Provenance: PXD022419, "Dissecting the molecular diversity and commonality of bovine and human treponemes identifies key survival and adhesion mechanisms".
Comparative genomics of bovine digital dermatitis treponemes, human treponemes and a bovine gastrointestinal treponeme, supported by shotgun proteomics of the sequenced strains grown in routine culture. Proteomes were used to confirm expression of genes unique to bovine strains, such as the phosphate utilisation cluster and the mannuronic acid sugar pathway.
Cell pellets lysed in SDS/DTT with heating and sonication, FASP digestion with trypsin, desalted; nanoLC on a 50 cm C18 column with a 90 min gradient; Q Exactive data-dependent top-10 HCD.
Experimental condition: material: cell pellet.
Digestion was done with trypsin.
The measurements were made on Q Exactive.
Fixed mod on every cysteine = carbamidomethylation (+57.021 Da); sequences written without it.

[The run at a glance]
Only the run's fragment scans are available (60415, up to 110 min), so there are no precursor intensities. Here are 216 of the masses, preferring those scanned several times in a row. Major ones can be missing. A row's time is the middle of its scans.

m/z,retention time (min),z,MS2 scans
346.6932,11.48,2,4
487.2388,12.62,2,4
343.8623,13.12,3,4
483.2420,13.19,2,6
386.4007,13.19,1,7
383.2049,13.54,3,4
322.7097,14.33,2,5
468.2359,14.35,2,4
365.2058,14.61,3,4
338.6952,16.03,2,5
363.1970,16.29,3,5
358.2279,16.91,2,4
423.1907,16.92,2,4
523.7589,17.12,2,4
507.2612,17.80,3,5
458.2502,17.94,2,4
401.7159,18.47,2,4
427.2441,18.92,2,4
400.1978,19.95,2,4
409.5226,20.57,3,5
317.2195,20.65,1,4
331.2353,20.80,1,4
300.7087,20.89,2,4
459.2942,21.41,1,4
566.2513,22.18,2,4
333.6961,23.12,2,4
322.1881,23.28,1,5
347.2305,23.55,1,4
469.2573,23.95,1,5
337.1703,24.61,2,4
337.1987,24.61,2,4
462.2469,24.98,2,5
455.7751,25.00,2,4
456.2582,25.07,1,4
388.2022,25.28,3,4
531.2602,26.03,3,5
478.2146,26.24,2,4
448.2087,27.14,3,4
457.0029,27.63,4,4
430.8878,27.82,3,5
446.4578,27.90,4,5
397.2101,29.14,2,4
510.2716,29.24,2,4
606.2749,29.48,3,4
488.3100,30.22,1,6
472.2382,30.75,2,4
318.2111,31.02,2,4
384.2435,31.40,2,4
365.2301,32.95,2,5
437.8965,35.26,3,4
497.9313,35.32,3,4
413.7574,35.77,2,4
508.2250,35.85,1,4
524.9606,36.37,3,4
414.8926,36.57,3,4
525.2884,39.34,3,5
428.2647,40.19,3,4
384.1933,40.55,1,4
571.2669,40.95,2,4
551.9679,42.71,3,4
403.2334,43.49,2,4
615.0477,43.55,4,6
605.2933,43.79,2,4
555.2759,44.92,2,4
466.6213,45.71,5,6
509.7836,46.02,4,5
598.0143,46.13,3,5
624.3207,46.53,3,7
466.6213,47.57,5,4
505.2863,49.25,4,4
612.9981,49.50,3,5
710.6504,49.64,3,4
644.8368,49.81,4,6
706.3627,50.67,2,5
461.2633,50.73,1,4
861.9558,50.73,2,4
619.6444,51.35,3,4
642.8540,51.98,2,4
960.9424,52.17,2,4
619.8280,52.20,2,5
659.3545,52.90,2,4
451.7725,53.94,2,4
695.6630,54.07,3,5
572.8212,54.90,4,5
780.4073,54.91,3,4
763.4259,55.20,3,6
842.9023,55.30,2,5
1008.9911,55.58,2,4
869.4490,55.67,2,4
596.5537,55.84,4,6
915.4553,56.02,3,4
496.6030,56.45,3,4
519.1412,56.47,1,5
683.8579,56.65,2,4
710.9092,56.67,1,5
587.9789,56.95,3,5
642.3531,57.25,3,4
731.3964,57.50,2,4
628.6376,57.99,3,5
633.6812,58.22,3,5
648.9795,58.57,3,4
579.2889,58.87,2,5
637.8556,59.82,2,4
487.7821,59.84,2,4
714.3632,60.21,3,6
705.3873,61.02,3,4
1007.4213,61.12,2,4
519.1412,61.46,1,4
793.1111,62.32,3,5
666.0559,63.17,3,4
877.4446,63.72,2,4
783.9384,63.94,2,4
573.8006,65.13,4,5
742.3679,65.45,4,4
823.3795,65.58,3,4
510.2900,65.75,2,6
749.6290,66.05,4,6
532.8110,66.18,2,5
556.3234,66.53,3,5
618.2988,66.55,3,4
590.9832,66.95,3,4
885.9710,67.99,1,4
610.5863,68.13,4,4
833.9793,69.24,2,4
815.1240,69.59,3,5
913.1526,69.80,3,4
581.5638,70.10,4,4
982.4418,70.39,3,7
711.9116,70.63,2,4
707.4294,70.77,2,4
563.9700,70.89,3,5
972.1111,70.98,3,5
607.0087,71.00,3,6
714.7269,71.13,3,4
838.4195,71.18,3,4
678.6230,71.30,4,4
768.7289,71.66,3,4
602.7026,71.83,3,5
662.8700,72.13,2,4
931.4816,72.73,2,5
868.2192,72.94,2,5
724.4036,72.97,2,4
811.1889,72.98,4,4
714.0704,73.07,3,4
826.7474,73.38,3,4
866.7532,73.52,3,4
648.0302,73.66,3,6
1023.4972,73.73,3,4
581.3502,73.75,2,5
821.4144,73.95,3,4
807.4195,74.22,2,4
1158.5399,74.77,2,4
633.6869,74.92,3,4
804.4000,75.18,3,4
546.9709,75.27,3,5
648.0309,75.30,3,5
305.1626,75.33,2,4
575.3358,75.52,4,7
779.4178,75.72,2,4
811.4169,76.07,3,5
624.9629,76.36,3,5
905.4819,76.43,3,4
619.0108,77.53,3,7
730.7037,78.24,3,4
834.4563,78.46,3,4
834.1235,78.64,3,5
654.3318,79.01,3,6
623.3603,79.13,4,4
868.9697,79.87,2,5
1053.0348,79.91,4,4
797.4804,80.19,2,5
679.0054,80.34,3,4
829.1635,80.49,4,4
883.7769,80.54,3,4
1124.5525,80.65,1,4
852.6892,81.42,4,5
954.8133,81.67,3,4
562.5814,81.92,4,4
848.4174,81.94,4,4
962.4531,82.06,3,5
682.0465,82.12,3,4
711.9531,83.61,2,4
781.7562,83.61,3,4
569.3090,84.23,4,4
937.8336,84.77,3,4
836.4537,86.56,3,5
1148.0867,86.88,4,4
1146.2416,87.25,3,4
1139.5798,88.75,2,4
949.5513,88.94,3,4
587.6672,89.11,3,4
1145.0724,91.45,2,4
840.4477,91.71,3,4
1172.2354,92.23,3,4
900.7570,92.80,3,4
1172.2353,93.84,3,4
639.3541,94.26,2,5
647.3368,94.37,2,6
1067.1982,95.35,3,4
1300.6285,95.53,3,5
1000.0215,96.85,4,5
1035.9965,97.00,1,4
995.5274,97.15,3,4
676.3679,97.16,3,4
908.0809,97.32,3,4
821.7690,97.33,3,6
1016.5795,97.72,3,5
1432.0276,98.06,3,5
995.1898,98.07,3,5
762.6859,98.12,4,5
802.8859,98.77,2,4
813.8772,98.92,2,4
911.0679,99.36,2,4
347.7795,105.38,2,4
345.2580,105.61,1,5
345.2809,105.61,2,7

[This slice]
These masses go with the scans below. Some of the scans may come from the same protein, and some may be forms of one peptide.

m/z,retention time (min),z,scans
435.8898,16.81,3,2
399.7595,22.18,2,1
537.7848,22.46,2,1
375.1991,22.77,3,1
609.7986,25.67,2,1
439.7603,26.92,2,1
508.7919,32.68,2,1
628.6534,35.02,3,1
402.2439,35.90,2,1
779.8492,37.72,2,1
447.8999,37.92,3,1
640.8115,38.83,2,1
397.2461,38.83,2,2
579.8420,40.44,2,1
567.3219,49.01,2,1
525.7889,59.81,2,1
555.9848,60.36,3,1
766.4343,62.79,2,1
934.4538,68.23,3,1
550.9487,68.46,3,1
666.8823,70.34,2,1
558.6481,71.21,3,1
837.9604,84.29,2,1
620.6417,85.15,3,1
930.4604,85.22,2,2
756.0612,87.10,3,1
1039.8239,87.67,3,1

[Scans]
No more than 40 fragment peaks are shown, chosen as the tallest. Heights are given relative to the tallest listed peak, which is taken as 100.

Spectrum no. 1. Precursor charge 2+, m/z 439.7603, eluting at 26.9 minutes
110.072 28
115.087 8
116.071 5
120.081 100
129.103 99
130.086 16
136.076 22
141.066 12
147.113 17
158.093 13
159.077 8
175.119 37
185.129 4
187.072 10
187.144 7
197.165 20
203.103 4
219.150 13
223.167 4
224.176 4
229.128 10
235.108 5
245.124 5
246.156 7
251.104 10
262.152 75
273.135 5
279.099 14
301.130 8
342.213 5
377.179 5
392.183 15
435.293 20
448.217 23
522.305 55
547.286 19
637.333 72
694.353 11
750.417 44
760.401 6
Putative peptide: KIDYLAR [0.99]
Source protein: DEAD/DEAH box helicase (TPHV1_70044, A0A0B7H2J0, Treponema phagedenis)
Ion assignments: 136.076 = Y immonium | 158.093 = y1-NH3+ | 175.119 = y1+ | 224.176 = b2-H2O+ | 229.128 = y2-NH3+ | 246.156 = y2+ | 342.213 = y3-NH3+ | 392.183 = internal IDY | 522.305 = y4+ | 637.333 = y5+ | 750.417 = y6+
Likely also present: ADFVADSR (2+, m/z 440.71): 187.072 = b2+ | 262.152 = y2+ | 377.179 = y3+ | 448.217 = y4+ | 547.286 = y5+ | 694.353 = y6+

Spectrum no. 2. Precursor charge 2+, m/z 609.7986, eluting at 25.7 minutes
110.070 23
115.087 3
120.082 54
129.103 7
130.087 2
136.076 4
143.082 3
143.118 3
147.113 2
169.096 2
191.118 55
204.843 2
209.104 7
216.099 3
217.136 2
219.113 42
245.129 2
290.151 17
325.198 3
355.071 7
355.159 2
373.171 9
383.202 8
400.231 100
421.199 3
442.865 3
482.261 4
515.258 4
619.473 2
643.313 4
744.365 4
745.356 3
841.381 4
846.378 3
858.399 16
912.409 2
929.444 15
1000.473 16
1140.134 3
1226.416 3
Putative peptide: AFAANTQDPARG [0.99]
Source protein: DNA repair protein RadA (radA, A0A0B7GSC9, Treponema phagedenis)
Ion assignments: 115.087 = internal AA-CO | 120.082 = F immonium | 143.082 = internal AA | 169.096 = internal PA | 191.118 = a2+ | 216.099 = internal NT | 219.113 = b2+ | 290.151 = b3+ | 325.198 = internal PAR | 383.202 = y4-NH3+ | 400.231 = y4+ | 515.258 = y5+ | 643.313 = y6+ | 744.365 = y7+ | 841.381 = y8-NH3+ | 929.444 = y9+ | 1000.473 = y10+

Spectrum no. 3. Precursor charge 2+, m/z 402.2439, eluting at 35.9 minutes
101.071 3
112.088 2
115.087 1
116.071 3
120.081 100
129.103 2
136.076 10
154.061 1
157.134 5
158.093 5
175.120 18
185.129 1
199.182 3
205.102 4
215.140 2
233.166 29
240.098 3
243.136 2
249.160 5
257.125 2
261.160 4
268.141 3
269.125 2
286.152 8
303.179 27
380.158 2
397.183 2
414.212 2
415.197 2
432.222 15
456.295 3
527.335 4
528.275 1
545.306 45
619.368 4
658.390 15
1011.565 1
Putative peptide: LYAPLAR [0.90]
Source protein: DNA repair protein RadA (radA, A0A0B7GSC9, Treponema phagedenis)
Ion assignments: 112.088 = R-NH3 immonium | 136.076 = Y immonium | 158.093 = y1-NH3+ | 175.120 = y1+ | 249.160 = a2+ | 456.295 = y4+ | 527.335 = y5+

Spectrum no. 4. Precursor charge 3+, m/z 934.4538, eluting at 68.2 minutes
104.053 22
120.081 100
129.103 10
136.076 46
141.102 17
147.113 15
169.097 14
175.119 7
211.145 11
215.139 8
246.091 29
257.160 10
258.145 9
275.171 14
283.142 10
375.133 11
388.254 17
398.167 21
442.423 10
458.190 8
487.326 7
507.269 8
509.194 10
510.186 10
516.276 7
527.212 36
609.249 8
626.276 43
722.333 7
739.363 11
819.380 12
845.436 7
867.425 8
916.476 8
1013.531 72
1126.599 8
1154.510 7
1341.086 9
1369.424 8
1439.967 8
Putative peptide: MNEPLYAAYTASDTFIPANDEVIQK [0.99]
Source protein: Transglutaminase-like domain-containing protein (FUT82_03950, A0AAE6IRW0, Treponema phagedenis)
Ion assignments: 104.053 = M immonium | 120.081 = F immonium | 129.103 = y1-H2O+ | 136.076 = Y immonium | 141.102 = internal PA-CO | 147.113 = y1+ | 169.097 = internal PA | 211.145 = internal PL | 246.091 = b2+ | 257.160 = y2-H2O+ | 258.145 = y2-NH3+ | 275.171 = y2+ | 283.142 = internal PAN | 375.133 = b3+ | 388.254 = y3+ | 398.167 = internal PAND | 458.190 = internal NDEV | 487.326 = y4+ | 507.269 = y9++ | 527.212 = internal PANDE | 626.276 = internal PANDEV | 819.380 = b7+ | 845.436 = y7+ | 916.476 = y8+ | 1013.531 = y9+ | 1126.599 = y10+ | 1154.510 = b10+

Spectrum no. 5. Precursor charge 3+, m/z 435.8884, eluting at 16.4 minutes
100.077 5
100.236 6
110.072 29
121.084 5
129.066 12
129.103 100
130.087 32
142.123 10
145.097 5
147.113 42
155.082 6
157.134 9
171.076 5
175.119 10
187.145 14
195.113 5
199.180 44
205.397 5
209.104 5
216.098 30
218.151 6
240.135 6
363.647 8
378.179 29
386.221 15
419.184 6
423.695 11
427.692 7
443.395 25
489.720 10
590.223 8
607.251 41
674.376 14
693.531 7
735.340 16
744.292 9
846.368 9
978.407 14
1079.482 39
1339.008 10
Putative peptide: ILTNEKNDCAK [0.99]
Source protein: Molybdopterin adenylyltransferase (mog, A0A0B7GRT1, Treponema phagedenis)
Ion assignments: 129.103 = y1-H2O+ | 130.087 = y1-NH3+ | 147.113 = y1+ | 199.180 = a2+ | 216.098 = internal TN | 218.151 = y2+ | 378.179 = y3+ | 423.695 = y7-H2O++ | 489.720 = y8++ | 590.223 = y5-NH3+ | 607.251 = y5+ | 735.340 = y6+ | 1079.482 = y9+

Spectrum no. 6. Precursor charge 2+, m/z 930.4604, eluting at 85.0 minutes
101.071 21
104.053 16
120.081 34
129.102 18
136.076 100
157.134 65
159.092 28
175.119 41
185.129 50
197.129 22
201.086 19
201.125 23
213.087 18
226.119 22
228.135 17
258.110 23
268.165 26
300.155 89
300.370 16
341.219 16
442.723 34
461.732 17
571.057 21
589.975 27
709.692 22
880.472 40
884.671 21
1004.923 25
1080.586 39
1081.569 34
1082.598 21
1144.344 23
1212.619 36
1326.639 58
Putative peptide: LADAYDMSLLFCALTR [0.90]
Source protein: Transglutaminase-like domain-containing protein (FUT82_03950, A0AAE6IRW0, Treponema phagedenis)
Ion assignments: 104.053 = M immonium | 120.081 = F immonium | 136.076 = Y immonium | 157.134 = a2+ | 175.119 = y1+ | 185.129 = b2+ | 201.125 = internal SL | 258.110 = internal ADA | 300.155 = b3+ | 880.472 = y7+ | 1080.586 = y9+

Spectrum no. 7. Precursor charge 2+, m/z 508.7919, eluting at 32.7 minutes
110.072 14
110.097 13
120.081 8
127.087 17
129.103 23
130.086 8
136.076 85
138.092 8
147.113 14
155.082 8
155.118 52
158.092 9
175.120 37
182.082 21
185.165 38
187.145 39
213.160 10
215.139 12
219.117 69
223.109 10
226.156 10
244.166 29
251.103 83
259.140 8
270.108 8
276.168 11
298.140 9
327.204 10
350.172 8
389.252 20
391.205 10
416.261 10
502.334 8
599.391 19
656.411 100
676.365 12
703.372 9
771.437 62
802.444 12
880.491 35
Putative peptide: TLVATDVAAR [0.99]
Source protein: DEAD/DEAH box helicase (TPHV1_70044, A0A0B7H2J0, Treponema phagedenis)
Ion assignments: 158.092 = y1-NH3+ | 175.120 = y1+ | 187.145 = a2+ | 215.139 = b2+ | 416.261 = y4+ | 703.372 = y7+ | 802.444 = y8+
Likely also present: M[+15.9949]VDGPIITR (2+, m/z 509.28): 276.168 = y2+ | 389.252 = y3+ | 502.334 = y4+ | 599.391 = y5+ | 656.411 = y6+ | 771.437 = y7+

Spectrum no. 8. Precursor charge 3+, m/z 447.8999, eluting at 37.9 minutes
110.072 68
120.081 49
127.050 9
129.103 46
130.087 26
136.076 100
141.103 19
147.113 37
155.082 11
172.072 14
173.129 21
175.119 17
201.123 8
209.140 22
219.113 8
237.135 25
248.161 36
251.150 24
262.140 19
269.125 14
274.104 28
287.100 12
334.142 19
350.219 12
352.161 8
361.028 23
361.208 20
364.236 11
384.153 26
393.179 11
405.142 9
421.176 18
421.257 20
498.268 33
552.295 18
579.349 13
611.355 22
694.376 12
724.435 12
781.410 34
Putative peptide: APGNDYLLHVDK [0.99]
Source protein: 34 kDa membrane antigen (HMPREF9195_02240, A0AA87NND5, Treponema medium)
Ion assignments: 110.072 = H immonium | 129.103 = y1-H2O+ | 130.087 = y1-NH3+ | 136.076 = Y immonium | 141.103 = a2+ | 147.113 = y1+ | 262.140 = y2+ | 269.125 = internal PGN | 287.100 = internal GND | 350.219 = internal LHV | 352.161 = internal HVD | 361.208 = y3+ | 364.236 = internal LLH | 384.153 = internal PGND | 498.268 = y4+ | 611.355 = y5+ | 724.435 = y6+

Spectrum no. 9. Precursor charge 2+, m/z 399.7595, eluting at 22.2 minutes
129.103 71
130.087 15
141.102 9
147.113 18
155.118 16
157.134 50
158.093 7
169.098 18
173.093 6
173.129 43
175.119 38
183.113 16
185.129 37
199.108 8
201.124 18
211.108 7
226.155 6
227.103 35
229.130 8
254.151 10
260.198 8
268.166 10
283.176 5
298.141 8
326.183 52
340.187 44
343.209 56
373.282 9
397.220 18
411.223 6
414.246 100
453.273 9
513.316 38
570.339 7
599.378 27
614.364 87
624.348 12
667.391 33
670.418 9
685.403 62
Putative peptide: KAPELLK [0.90]
Source protein: HDIG domain protein (FUT82_07350, A0A0B7GP96, Treponema phagedenis)
Ion assignments: 129.103 = y1-H2O+ | 130.087 = y1-NH3+ | 147.113 = y1+ | 183.113 = b2-NH3+ | 260.198 = y2+ | 373.282 = y3+ | 599.378 = y5+ | 670.418 = y6+
Likely also present: IATVAPAR (2+, m/z 399.75): 175.119 = y1+ | 185.129 = b2+ | 343.209 = y3+ | 414.246 = y4+ | 513.316 = y5+ | 614.364 = y6+ | 685.403 = y7+

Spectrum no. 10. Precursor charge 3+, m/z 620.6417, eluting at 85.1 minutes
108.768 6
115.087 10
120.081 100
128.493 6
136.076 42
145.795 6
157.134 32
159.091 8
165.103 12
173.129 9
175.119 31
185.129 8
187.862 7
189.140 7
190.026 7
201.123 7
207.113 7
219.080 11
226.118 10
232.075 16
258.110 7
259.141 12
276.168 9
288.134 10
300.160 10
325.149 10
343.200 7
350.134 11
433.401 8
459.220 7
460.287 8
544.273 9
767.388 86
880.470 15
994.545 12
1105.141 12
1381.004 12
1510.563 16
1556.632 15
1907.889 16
The same neutral mass as scan 6, in a different charge state and at about the same time. The peaks in common include scan 6's b2+, b3+, y1+ and y7+.
Putative peptide: LADAYDMSLLFCALTR [0.90]
Source protein: Transglutaminase-like domain-containing protein (FUT82_03950, A0AAE6IRW0, Treponema phagedenis)
Ion assignments: 120.081 = F immonium | 136.076 = Y immonium | 157.134 = a2+ | 173.129 = internal SL-CO | 175.119 = y1+ | 185.129 = b2+ | 201.123 = internal SL | 219.080 = internal MS | 232.075 = internal CA | 258.110 = internal ADA | 259.141 = y2-NH3+ | 276.168 = y2+ | 300.160 = b3+ | 350.134 = internal DAY | 460.287 = y4+ | 767.388 = y6+ | 880.470 = y7+

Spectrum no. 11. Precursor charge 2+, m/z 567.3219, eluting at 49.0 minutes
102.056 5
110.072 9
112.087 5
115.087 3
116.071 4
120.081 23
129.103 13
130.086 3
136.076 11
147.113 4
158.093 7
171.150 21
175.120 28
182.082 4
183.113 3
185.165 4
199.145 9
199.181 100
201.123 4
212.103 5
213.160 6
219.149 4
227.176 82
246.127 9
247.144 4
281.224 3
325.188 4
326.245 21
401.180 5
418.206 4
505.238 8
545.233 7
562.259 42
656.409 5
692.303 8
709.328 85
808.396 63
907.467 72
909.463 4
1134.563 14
Putative peptide: LIVVFGSGGER [0.99]
Source protein: UDP-N-acetylmuramyl-tripeptide synthetase (murE, A0AAE6IR27, Treponema phagedenis)
Ion assignments: 102.056 = E immonium | 112.087 = R-NH3 immonium | 120.081 = F immonium | 158.093 = y1-NH3+ | 171.150 = internal VV-CO | 175.120 = y1+ | 185.165 = internal IV-CO | 199.145 = internal VV | 199.181 = a2+ | 213.160 = internal IV | 219.149 = internal VF-CO | 227.176 = b2+ | 247.144 = internal VF | 326.245 = b3+ | 401.180 = y4-NH3+ | 418.206 = y4+ | 505.238 = y5+ | 545.233 = y6-NH3+ | 562.259 = y6+ | 692.303 = y7-NH3+ | 709.328 = y7+ | 808.396 = y8+ | 907.467 = y9+

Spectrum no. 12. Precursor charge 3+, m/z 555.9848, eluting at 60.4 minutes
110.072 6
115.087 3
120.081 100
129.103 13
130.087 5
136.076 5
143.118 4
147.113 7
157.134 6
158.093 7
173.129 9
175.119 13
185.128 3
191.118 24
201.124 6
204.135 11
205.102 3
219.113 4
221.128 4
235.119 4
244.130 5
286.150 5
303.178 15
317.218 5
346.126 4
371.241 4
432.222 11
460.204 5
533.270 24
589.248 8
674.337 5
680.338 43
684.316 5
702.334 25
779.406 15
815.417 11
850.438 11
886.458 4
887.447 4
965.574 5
Putative peptide: AFSLANPHDAVLLLGK [0.90]
Source protein: UDP-N-acetylmuramyl-tripeptide synthetase (murE, A0AAE6IR27, Treponema phagedenis)
Ion assignments: 110.072 = H immonium | 120.081 = F immonium | 129.103 = y1-H2O+ | 130.087 = y1-NH3+ | 147.113 = y1+ | 191.118 = a2+ | 204.135 = y2+ | 219.113 = b2+ | 317.218 = y3+ | 965.574 = y9+
Likely also present: KDTDELIAVFTEGAR (3+, m/z 555.62): 175.119 = y1+ | 244.130 = b2+ | 303.178 = y3+ | 432.222 = y4+ | 460.204 = b4+ | 533.270 = y5+ | 589.248 = b5+ | 680.338 = y6+ | 702.334 = b6+ | 779.406 = y7+ | 815.417 = b7+ | 850.438 = y8+

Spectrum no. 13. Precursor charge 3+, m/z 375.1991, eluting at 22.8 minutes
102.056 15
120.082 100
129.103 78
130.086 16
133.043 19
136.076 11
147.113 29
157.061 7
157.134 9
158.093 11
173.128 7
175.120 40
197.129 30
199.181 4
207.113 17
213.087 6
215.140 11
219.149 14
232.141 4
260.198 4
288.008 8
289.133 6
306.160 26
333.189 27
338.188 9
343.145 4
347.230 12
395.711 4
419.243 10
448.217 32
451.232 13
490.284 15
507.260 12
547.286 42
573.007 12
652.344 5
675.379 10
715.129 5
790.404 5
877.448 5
Putative peptide: VFSDKVDSAR [0.99]
Source protein: DNA repair protein RadA (radA, A0A0B7GSC9, Treponema phagedenis)
Ion assignments: 120.082 = F immonium | 158.093 = y1-NH3+ | 175.120 = y1+ | 219.149 = a2+ | 333.189 = y3+ | 395.711 = y7++ | 448.217 = y4+ | 547.286 = y5+ | 675.379 = y6+ | 790.404 = y7+ | 877.448 = y8+

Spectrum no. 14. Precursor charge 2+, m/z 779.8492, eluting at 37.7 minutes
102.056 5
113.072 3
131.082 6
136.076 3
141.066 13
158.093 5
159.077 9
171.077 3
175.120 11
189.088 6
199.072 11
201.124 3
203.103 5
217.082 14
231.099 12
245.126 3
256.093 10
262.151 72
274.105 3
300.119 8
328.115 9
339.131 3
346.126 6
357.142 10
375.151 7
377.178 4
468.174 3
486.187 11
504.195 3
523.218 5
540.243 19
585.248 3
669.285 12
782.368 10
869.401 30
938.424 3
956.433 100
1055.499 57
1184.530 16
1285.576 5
Putative peptide: GTDTEVSSIEYDSR [0.99]
Source protein: UDP-N-acetylmuramyl-tripeptide synthetase (murE, A0AAE6IR27, Treponema phagedenis)
Ion assignments: 102.056 = E immonium | 131.082 = a2+ | 136.076 = Y immonium | 141.066 = b2-H2O+ | 158.093 = y1-NH3+ | 159.077 = b2+ | 175.120 = y1+ | 189.088 = internal TD-CO | 199.072 = internal TD-H2O | 201.124 = internal SI | 203.103 = internal TE-CO | 217.082 = internal TD | 231.099 = internal TE | 245.126 = y2-NH3+ | 256.093 = b3-H2O+ | 262.151 = y2+ | 274.105 = b3+ | 328.115 = internal DTE-H2O | 346.126 = internal DTE | 357.142 = b4-H2O+ | 375.151 = b4+ | 377.178 = y3+ | 486.187 = b5-H2O+ | 504.195 = b5+ | 523.218 = y4-NH3+ | 540.243 = y4+ | 585.248 = b6-H2O+ | 669.285 = y5+ | 782.368 = y6+ | 869.401 = y7+ | 938.424 = y8-H2O+ | 956.433 = y8+ | 1055.499 = y9+

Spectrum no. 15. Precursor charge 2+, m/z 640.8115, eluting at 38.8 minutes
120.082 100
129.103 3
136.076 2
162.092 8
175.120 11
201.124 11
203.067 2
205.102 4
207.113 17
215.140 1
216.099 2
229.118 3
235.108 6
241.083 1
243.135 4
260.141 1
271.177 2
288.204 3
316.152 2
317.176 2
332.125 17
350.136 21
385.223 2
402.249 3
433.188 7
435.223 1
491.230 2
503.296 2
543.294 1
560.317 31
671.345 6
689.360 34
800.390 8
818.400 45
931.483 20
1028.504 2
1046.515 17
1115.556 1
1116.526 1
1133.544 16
Putative peptide: FSDLEEGTNIR [0.99]
Source protein: Transglutaminase-like domain-containing protein (FUT82_03950, A0AAE6IRW0, Treponema phagedenis)
Ion assignments: 120.082 = F immonium | 175.120 = y1+ | 201.124 = internal DL-CO | 203.067 = internal SD | 207.113 = a2+ | 215.140 = internal LE-CO | 216.099 = internal TN | 229.118 = internal DL | 235.108 = b2+ | 243.135 = internal LE | 271.177 = y2-NH3+ | 288.204 = y2+ | 316.152 = internal SDL | 332.125 = b3-H2O+ | 350.136 = b3+ | 385.223 = y3-NH3+ | 402.249 = y3+ | 503.296 = y4+ | 543.294 = y5-NH3+ | 560.317 = y5+ | 671.345 = y6-H2O+ | 689.360 = y6+ | 800.390 = y7-H2O+ | 818.400 = y7+ | 931.483 = y8+ | 1028.504 = y9-H2O+ | 1046.515 = y9+ | 1116.526 = y10-NH3+ | 1133.544 = y10+

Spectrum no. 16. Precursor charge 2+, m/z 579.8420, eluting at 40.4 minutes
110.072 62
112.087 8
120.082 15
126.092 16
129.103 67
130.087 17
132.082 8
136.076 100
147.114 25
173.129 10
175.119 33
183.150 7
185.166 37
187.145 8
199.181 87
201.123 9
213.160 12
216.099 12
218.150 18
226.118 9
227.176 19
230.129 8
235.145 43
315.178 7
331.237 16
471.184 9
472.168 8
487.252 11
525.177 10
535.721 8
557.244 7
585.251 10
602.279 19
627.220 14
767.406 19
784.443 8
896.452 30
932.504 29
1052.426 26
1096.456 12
Putative peptide: LLSGETNIIAK [0.90]
Source protein: DEAD/DEAH box helicase (TPHV1_70044, A0A0B7H2J0, Treponema phagedenis)
Ion assignments: 129.103 = y1-H2O+ | 130.087 = y1-NH3+ | 147.114 = y1+ | 199.181 = a2+ | 201.123 = y2-NH3+ | 218.150 = y2+ | 227.176 = b2+ | 331.237 = y3+ | 932.504 = y9+

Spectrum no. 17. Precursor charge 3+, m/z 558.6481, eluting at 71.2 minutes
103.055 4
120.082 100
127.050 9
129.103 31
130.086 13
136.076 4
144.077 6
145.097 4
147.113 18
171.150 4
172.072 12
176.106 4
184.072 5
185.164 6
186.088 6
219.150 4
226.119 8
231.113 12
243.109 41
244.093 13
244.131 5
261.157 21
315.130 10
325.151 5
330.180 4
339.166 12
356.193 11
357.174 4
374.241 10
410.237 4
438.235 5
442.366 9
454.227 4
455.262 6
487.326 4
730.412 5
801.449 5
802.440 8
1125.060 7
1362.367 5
Putative peptide: NGALVVFTAANEILNK [0.99]
Source protein: Transglutaminase-like domain-containing protein (FUT82_03950, A0AAE6IRW0, Treponema phagedenis)
Ion assignments: 120.082 = F immonium | 129.103 = y1-H2O+ | 130.086 = y1-NH3+ | 144.077 = a2+ | 147.113 = y1+ | 172.072 = b2+ | 186.088 = internal AN | 243.109 = b3+ | 244.093 = internal NE | 244.131 = y2-NH3+ | 261.157 = y2+ | 315.130 = internal ANE | 339.166 = b4-NH3+ | 356.193 = b4+ | 374.241 = y3+ | 438.235 = b5-NH3+ | 455.262 = b5+ | 487.326 = y4+ | 730.412 = y6+ | 801.449 = y7+ | 802.440 = b8+

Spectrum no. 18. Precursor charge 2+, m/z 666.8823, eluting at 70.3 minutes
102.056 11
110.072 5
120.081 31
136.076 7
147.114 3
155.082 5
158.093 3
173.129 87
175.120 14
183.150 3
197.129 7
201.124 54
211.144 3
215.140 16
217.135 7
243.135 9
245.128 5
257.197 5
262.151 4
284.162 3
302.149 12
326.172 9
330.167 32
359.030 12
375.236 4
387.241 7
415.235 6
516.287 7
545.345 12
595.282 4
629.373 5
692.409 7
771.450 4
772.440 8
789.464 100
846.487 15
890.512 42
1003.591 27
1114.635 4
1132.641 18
Putative peptide: SLEITPFGILSR [0.99]
Source protein: Molybdopterin adenylyltransferase (mog, A0A0B7GRT1, Treponema phagedenis)
Ion assignments: 102.056 = E immonium | 120.081 = F immonium | 158.093 = y1-NH3+ | 173.129 = a2+ | 175.120 = y1+ | 197.129 = internal IT-H2O | 201.124 = b2+ | 215.140 = internal IT | 243.135 = internal LE | 245.128 = y2-NH3+ | 262.151 = y2+ | 302.149 = internal PFG | 330.167 = b3+ | 375.236 = y3+ | 415.235 = internal PFGI | 545.345 = y5+ | 692.409 = y6+ | 771.450 = y7-H2O+ | 772.440 = y7-NH3+ | 789.464 = y7+ | 890.512 = y8+ | 1003.591 = y9+ | 1114.635 = y10-H2O+ | 1132.641 = y10+

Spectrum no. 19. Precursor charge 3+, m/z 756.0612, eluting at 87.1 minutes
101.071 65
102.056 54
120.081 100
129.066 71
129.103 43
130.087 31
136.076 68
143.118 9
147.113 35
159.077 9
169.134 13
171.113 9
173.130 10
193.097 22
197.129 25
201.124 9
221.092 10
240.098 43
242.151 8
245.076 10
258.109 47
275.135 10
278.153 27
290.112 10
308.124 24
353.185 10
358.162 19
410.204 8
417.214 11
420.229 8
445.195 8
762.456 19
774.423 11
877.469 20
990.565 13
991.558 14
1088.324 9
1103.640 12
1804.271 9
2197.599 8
Putative peptide: GAEQLGYSLDELLDKTLAAMK [0.99]
Source protein: HDIG domain protein (FUT82_07350, A0A0B7GP96, Treponema phagedenis)
Ion assignments: 101.071 = a2+ | 102.056 = E immonium | 129.066 = b2+ | 129.103 = y1-H2O+ | 130.087 = y1-NH3+ | 136.076 = Y immonium | 143.118 = internal LG-CO | 147.113 = y1+ | 171.113 = internal LG | 173.130 = internal SL-CO | 193.097 = internal GY-CO | 201.124 = internal SL | 221.092 = internal GY | 240.098 = b3-H2O+ | 242.151 = internal QL | 245.076 = internal DE | 258.109 = b3+ | 278.153 = y2+ | 290.112 = internal GYS-H2O | 308.124 = internal GYS | 358.162 = internal LDE | 420.229 = y4+ | 445.195 = internal SLDE | 762.456 = y7+ | 774.423 = y14++ | 990.565 = y9+

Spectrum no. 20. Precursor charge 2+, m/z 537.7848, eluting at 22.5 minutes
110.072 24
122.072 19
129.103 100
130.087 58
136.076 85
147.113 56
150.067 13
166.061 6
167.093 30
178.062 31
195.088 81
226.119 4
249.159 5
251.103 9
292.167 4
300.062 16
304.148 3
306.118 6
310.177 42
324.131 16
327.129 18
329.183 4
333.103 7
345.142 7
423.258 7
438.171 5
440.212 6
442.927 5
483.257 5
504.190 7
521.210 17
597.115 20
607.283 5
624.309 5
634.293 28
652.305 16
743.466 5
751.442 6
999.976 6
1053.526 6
Putative peptide: GHENTIIYK [0.99]
Source protein: UDP-N-acetylmuramyl-tripeptide synthetase (murE, A0AAE6IR27, Treponema phagedenis)
Ion assignments: 110.072 = H immonium | 129.103 = y1-H2O+ | 130.087 = y1-NH3+ | 136.076 = Y immonium | 147.113 = y1+ | 167.093 = a2+ | 195.088 = b2+ | 292.167 = y2-H2O+ | 306.118 = b3-H2O+ | 310.177 = y2+ | 324.131 = b3+ | 327.129 = internal ENT-H2O | 329.183 = internal NTI | 345.142 = internal ENT | 423.258 = y3+ | 438.171 = b4+ | 521.210 = b5-H2O+ | 624.309 = a6+ | 634.293 = b6-H2O+ | 652.305 = b6+ | 751.442 = y6+

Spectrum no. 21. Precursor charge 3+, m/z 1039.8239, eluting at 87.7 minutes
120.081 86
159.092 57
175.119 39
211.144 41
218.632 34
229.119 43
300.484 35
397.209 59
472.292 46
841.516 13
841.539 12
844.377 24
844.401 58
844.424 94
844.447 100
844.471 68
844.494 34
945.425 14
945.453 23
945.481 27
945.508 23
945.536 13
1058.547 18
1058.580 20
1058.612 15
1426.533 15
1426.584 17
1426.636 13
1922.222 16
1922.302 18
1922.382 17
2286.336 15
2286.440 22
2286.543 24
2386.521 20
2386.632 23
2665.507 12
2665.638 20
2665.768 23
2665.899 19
Putative peptide: no confident match

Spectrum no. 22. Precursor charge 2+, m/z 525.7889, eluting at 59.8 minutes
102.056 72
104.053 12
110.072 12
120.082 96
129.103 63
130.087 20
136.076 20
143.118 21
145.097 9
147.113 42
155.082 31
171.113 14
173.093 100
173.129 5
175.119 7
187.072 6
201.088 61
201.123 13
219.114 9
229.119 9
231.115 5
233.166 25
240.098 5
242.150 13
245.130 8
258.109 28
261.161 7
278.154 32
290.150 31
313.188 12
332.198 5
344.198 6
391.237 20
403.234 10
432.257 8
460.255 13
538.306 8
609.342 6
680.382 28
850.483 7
Putative peptide: AEGLAAFIMK [0.99]
Source protein: DNA 3'-5' helicase (FUT82_11585, A0A0B7H1B7, Treponema phagedenis)
Ion assignments: 102.056 = E immonium | 104.053 = M immonium | 120.082 = F immonium | 129.103 = y1-H2O+ | 130.087 = y1-NH3+ | 143.118 = internal GL-CO | 147.113 = y1+ | 171.113 = internal GL | 173.093 = a2+ | 187.072 = internal EG | 201.088 = b2+ | 219.114 = internal AF | 233.166 = internal FI-CO | 240.098 = b3-H2O+ | 242.150 = internal GLA | 245.130 = internal IM | 258.109 = b3+ | 261.161 = internal FI | 278.154 = y2+ | 290.150 = internal AAF | 313.188 = internal GLAA | 332.198 = internal AFI | 391.237 = y3+ | 403.234 = internal LAAF | 538.306 = y4+ | 609.342 = y5+ | 680.382 = y6+ | 850.483 = y8+

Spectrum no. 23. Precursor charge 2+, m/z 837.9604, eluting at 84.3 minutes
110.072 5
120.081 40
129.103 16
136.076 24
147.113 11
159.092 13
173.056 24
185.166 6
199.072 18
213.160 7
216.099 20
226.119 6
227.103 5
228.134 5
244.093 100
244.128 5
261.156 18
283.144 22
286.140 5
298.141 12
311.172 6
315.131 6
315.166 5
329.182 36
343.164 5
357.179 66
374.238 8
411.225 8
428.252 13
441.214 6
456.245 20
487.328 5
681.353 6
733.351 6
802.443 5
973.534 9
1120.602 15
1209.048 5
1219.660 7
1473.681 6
Relative to scan 17, this peptide measures about 0.98 Da heavier. Recurring here: scan 17's y1+, y2+, y3+ and y4+. Shifted by that mass: scan 17's b2+ to 173.056, b3+ to 244.093, b4+ to 357.179, b5+ to 456.245.
Putative peptide: N[+0.9840]GALVVFTAANEILNK [0.98]
Source protein: Transglutaminase-like domain-containing protein (FUT82_03950, A0AAE6IRW0, Treponema phagedenis)
Ion assignments: 120.081 = F immonium | 129.103 = y1-H2O+ | 147.113 = y1+ | 173.056 = b2+ | 185.166 = internal LV-CO | 213.160 = internal LV | 216.099 = a3+ | 228.134 = internal LN | 244.093 = b3+ | 244.128 = y2-NH3+ | 261.156 = y2+ | 315.131 = internal ANE | 329.182 = a4+ | 357.179 = b4+ | 374.238 = y3+ | 428.252 = a5+ | 456.245 = b5+ | 487.328 = y4+ | 973.534 = y9+ | 1120.602 = y10+ | 1219.660 = y11+

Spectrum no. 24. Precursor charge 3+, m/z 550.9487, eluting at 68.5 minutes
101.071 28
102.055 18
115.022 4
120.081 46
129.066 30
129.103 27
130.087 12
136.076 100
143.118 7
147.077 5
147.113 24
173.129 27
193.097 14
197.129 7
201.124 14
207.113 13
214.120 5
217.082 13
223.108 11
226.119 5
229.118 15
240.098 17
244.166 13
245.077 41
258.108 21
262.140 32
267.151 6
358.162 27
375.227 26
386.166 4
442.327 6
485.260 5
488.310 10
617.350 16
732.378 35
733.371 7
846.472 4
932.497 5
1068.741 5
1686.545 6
Against scan 19, this peptide measures about 615.34 Da lighter. Recurring here: scan 19's b2+, b3+ and y1+. Shifted by that mass: scan 19's y9+ to 375.227 (y3+ here).
Putative peptide: GAEQLGYSLDELLDK [0.99]
Source protein: HDIG domain protein (FUT82_07350, A0A0B7GP96, Treponema phagedenis)
Ion assignments: 101.071 = a2+ | 102.055 = E immonium | 129.066 = b2+ | 129.103 = y1-H2O+ | 130.087 = y1-NH3+ | 136.076 = Y immonium | 147.113 = y1+ | 173.129 = internal SL-CO | 201.124 = internal SL | 217.082 = internal DE-CO | 229.118 = internal LD | 240.098 = b3-H2O+ | 245.077 = internal DE | 258.108 = b3+ | 262.140 = y2+ | 358.162 = internal LDE | 375.227 = y3+ | 386.166 = b4+ | 488.310 = y4+ | 617.350 = y5+ | 732.378 = y6+ | 932.497 = y8+

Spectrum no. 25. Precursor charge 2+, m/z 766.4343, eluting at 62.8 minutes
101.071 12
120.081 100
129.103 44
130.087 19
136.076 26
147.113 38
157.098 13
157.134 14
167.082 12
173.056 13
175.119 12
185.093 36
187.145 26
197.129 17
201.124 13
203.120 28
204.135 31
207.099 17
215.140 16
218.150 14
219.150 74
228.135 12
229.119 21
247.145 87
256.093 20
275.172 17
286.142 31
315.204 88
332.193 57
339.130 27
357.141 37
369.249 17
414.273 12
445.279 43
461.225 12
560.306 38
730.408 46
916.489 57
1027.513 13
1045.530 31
Putative peptide: VFMVEVQALTVPAK [0.90]
Source protein: DNA repair protein RadA (radA, A0A0B7GSC9, Treponema phagedenis)
Ion assignments: 101.071 = Q immonium | 120.081 = F immonium | 129.103 = y1-H2O+ | 130.087 = y1-NH3+ | 147.113 = y1+ | 201.124 = y2-NH3+ | 218.150 = y2+ | 219.150 = a2+ | 247.145 = b2+ | 315.204 = y3+ | 414.273 = y4+
Likely also present: GDTTLEWGIDLGAGK (2+, m/z 766.89): 173.056 = b2+ | 204.135 = y2+ | 275.172 = y3+ | 332.193 = y4+ | 445.279 = y5+ | 560.306 = y6+ | 730.408 = y8+ | 916.489 = y9+ | 1045.530 = y10+

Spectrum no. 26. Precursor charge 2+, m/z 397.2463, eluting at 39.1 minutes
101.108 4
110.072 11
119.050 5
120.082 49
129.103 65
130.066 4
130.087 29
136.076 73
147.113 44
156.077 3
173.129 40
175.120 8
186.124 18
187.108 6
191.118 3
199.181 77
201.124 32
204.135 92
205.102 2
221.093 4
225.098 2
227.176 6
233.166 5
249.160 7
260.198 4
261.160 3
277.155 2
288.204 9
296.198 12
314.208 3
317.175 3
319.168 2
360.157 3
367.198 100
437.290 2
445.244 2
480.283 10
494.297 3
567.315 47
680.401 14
Putative peptide: IISLYGK [0.99]
Source protein: Transglutaminase-like domain-containing protein (FUT82_03950, A0AAE6IRW0, Treponema phagedenis)
Ion assignments: 101.108 = K immonium | 129.103 = y1-H2O+ | 130.087 = y1-NH3+ | 136.076 = Y immonium | 147.113 = y1+ | 173.129 = internal IS-CO | 186.124 = y2-H2O+ | 187.108 = y2-NH3+ | 199.181 = a2+ | 201.124 = internal IS | 204.135 = y2+ | 221.093 = internal YG | 227.176 = b2+ | 249.160 = internal LY-CO | 277.155 = internal LY | 296.198 = b3-H2O+ | 314.208 = b3+ | 367.198 = y3+ | 480.283 = y4+ | 567.315 = y5+ | 680.401 = y6+

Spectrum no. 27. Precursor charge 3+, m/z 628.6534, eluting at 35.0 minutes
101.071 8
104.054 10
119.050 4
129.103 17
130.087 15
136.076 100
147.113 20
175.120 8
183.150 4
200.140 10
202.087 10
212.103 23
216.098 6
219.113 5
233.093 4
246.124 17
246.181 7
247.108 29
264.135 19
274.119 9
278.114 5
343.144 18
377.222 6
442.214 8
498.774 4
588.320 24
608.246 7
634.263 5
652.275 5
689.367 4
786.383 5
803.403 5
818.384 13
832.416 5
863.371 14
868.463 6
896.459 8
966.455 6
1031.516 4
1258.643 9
Putative peptide: RGQLPEGSAVAPICEGSR [0.60]
Source protein: DNA repair protein RadA (radA, A0A0B7GSC9, Treponema phagedenis), if the peptide is right
Ion assignments: 101.071 = Q immonium | 175.120 = y1+ | 216.098 = y4-NH3++ | 608.246 = y5+ | 803.403 = b16-NH3++ | 818.384 = y7+ | 868.463 = a9+ | 896.459 = b9+

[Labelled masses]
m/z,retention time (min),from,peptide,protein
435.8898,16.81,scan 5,ILTNEKNDCAK,mog
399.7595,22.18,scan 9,KAPELLK,HDIG domain protein (A0A0B7GP96)
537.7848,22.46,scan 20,GHENTIIYK,murE
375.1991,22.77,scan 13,VFSDKVDSAR,radA
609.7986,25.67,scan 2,AFAANTQDPARG,radA
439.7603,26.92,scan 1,KIDYLAR,DEAD/DEAH box helicase (A0A0B7H2J0)
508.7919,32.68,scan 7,TLVATDVAAR,DEAD/DEAH box helicase (A0A0B7H2J0)
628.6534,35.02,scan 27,RGQLPEGSAVAPICEGSR (uncertain),"radA, if the peptide is right"
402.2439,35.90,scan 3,LYAPLAR,radA
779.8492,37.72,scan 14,GTDTEVSSIEYDSR,murE
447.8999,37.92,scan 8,APGNDYLLHVDK,34 kDa membrane antigen (A0AA87NND5)
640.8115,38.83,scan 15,FSDLEEGTNIR,Transglutaminase-like domain-containing protein (A0AAE6IRW0)
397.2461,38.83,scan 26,IISLYGK,Transglutaminase-like domain-containing protein (A0AAE6IRW0)
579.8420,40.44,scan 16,LLSGETNIIAK,DEAD/DEAH box helicase (A0A0B7H2J0)
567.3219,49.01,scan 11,LIVVFGSGGER,murE
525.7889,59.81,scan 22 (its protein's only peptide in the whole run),AEGLAAFIMK,DNA 3'-5' helicase (A0A0B7H1B7) (rests on one peptide)
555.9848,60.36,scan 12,AFSLANPHDAVLLLGK,murE
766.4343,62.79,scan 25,VFMVEVQALTVPAK,radA
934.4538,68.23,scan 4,MNEPLYAAYTASDTFIPANDEVIQK,Transglutaminase-like domain-containing protein (A0AAE6IRW0)
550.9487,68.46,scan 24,GAEQLGYSLDELLDK,HDIG domain protein (A0A0B7GP96)
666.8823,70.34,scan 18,SLEITPFGILSR,mog
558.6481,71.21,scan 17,NGALVVFTAANEILNK,Transglutaminase-like domain-containing protein (A0AAE6IRW0)
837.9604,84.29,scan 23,N[+0.9840]GALVVFTAANEILNK,Transglutaminase-like domain-containing protein (A0AAE6IRW0)
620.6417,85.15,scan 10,LADAYDMSLLFCALTR,Transglutaminase-like domain-containing protein (A0AAE6IRW0)
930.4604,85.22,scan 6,LADAYDMSLLFCALTR,Transglutaminase-like domain-containing protein (A0AAE6IRW0)
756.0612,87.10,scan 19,GAEQLGYSLDELLDKTLAAMK,HDIG domain protein (A0A0B7GP96)
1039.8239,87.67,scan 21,unknown,-

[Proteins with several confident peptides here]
- Scans 1, 7 and 16: 3 peptides of DEAD/DEAH box helicase (TPHV1_70044, A0A0B7H2J0, Treponema phagedenis). These scans cover residues 72-82, 330-339 and 388-394 of its 653 residues.
- Scans 2, 3, 13 and 25: 4 peptides of DNA repair protein RadA (radA, A0A0B7GSC9, Treponema phagedenis). These scans cover residues 305-318, 324-333, 423-429 and 452-463 of its 463 residues. Scan 27 may belong here too.
- Scans 4, 6, 10, 15, 17, 23 and 26: 5 peptides of Transglutaminase-like domain-containing protein (FUT82_03950, A0AAE6IRW0, Treponema phagedenis). These scans cover residues 155-161, 168-183, 314-324, 351-375 and 424-439 of its 561 residues.
- Scans 5 and 18: 2 peptides of Molybdopterin adenylyltransferase (mog, A0A0B7GRT1, Treponema phagedenis). These scans cover residues 103-114 and 152-162 of its 167 residues.
- Scans 9, 19 and 24: 3 peptides of HDIG domain protein (FUT82_07350, A0A0B7GP96, Treponema phagedenis). These scans cover residues 72-78 and 162-182 of its 196 residues.
- Scans 11, 12, 14 and 20: 4 peptides of UDP-N-acetylmuramyl-tripeptide synthetase (murE, A0AAE6IR27, Treponema phagedenis). These scans cover residues 59-72, 441-451 and 515-539 of its 564 residues.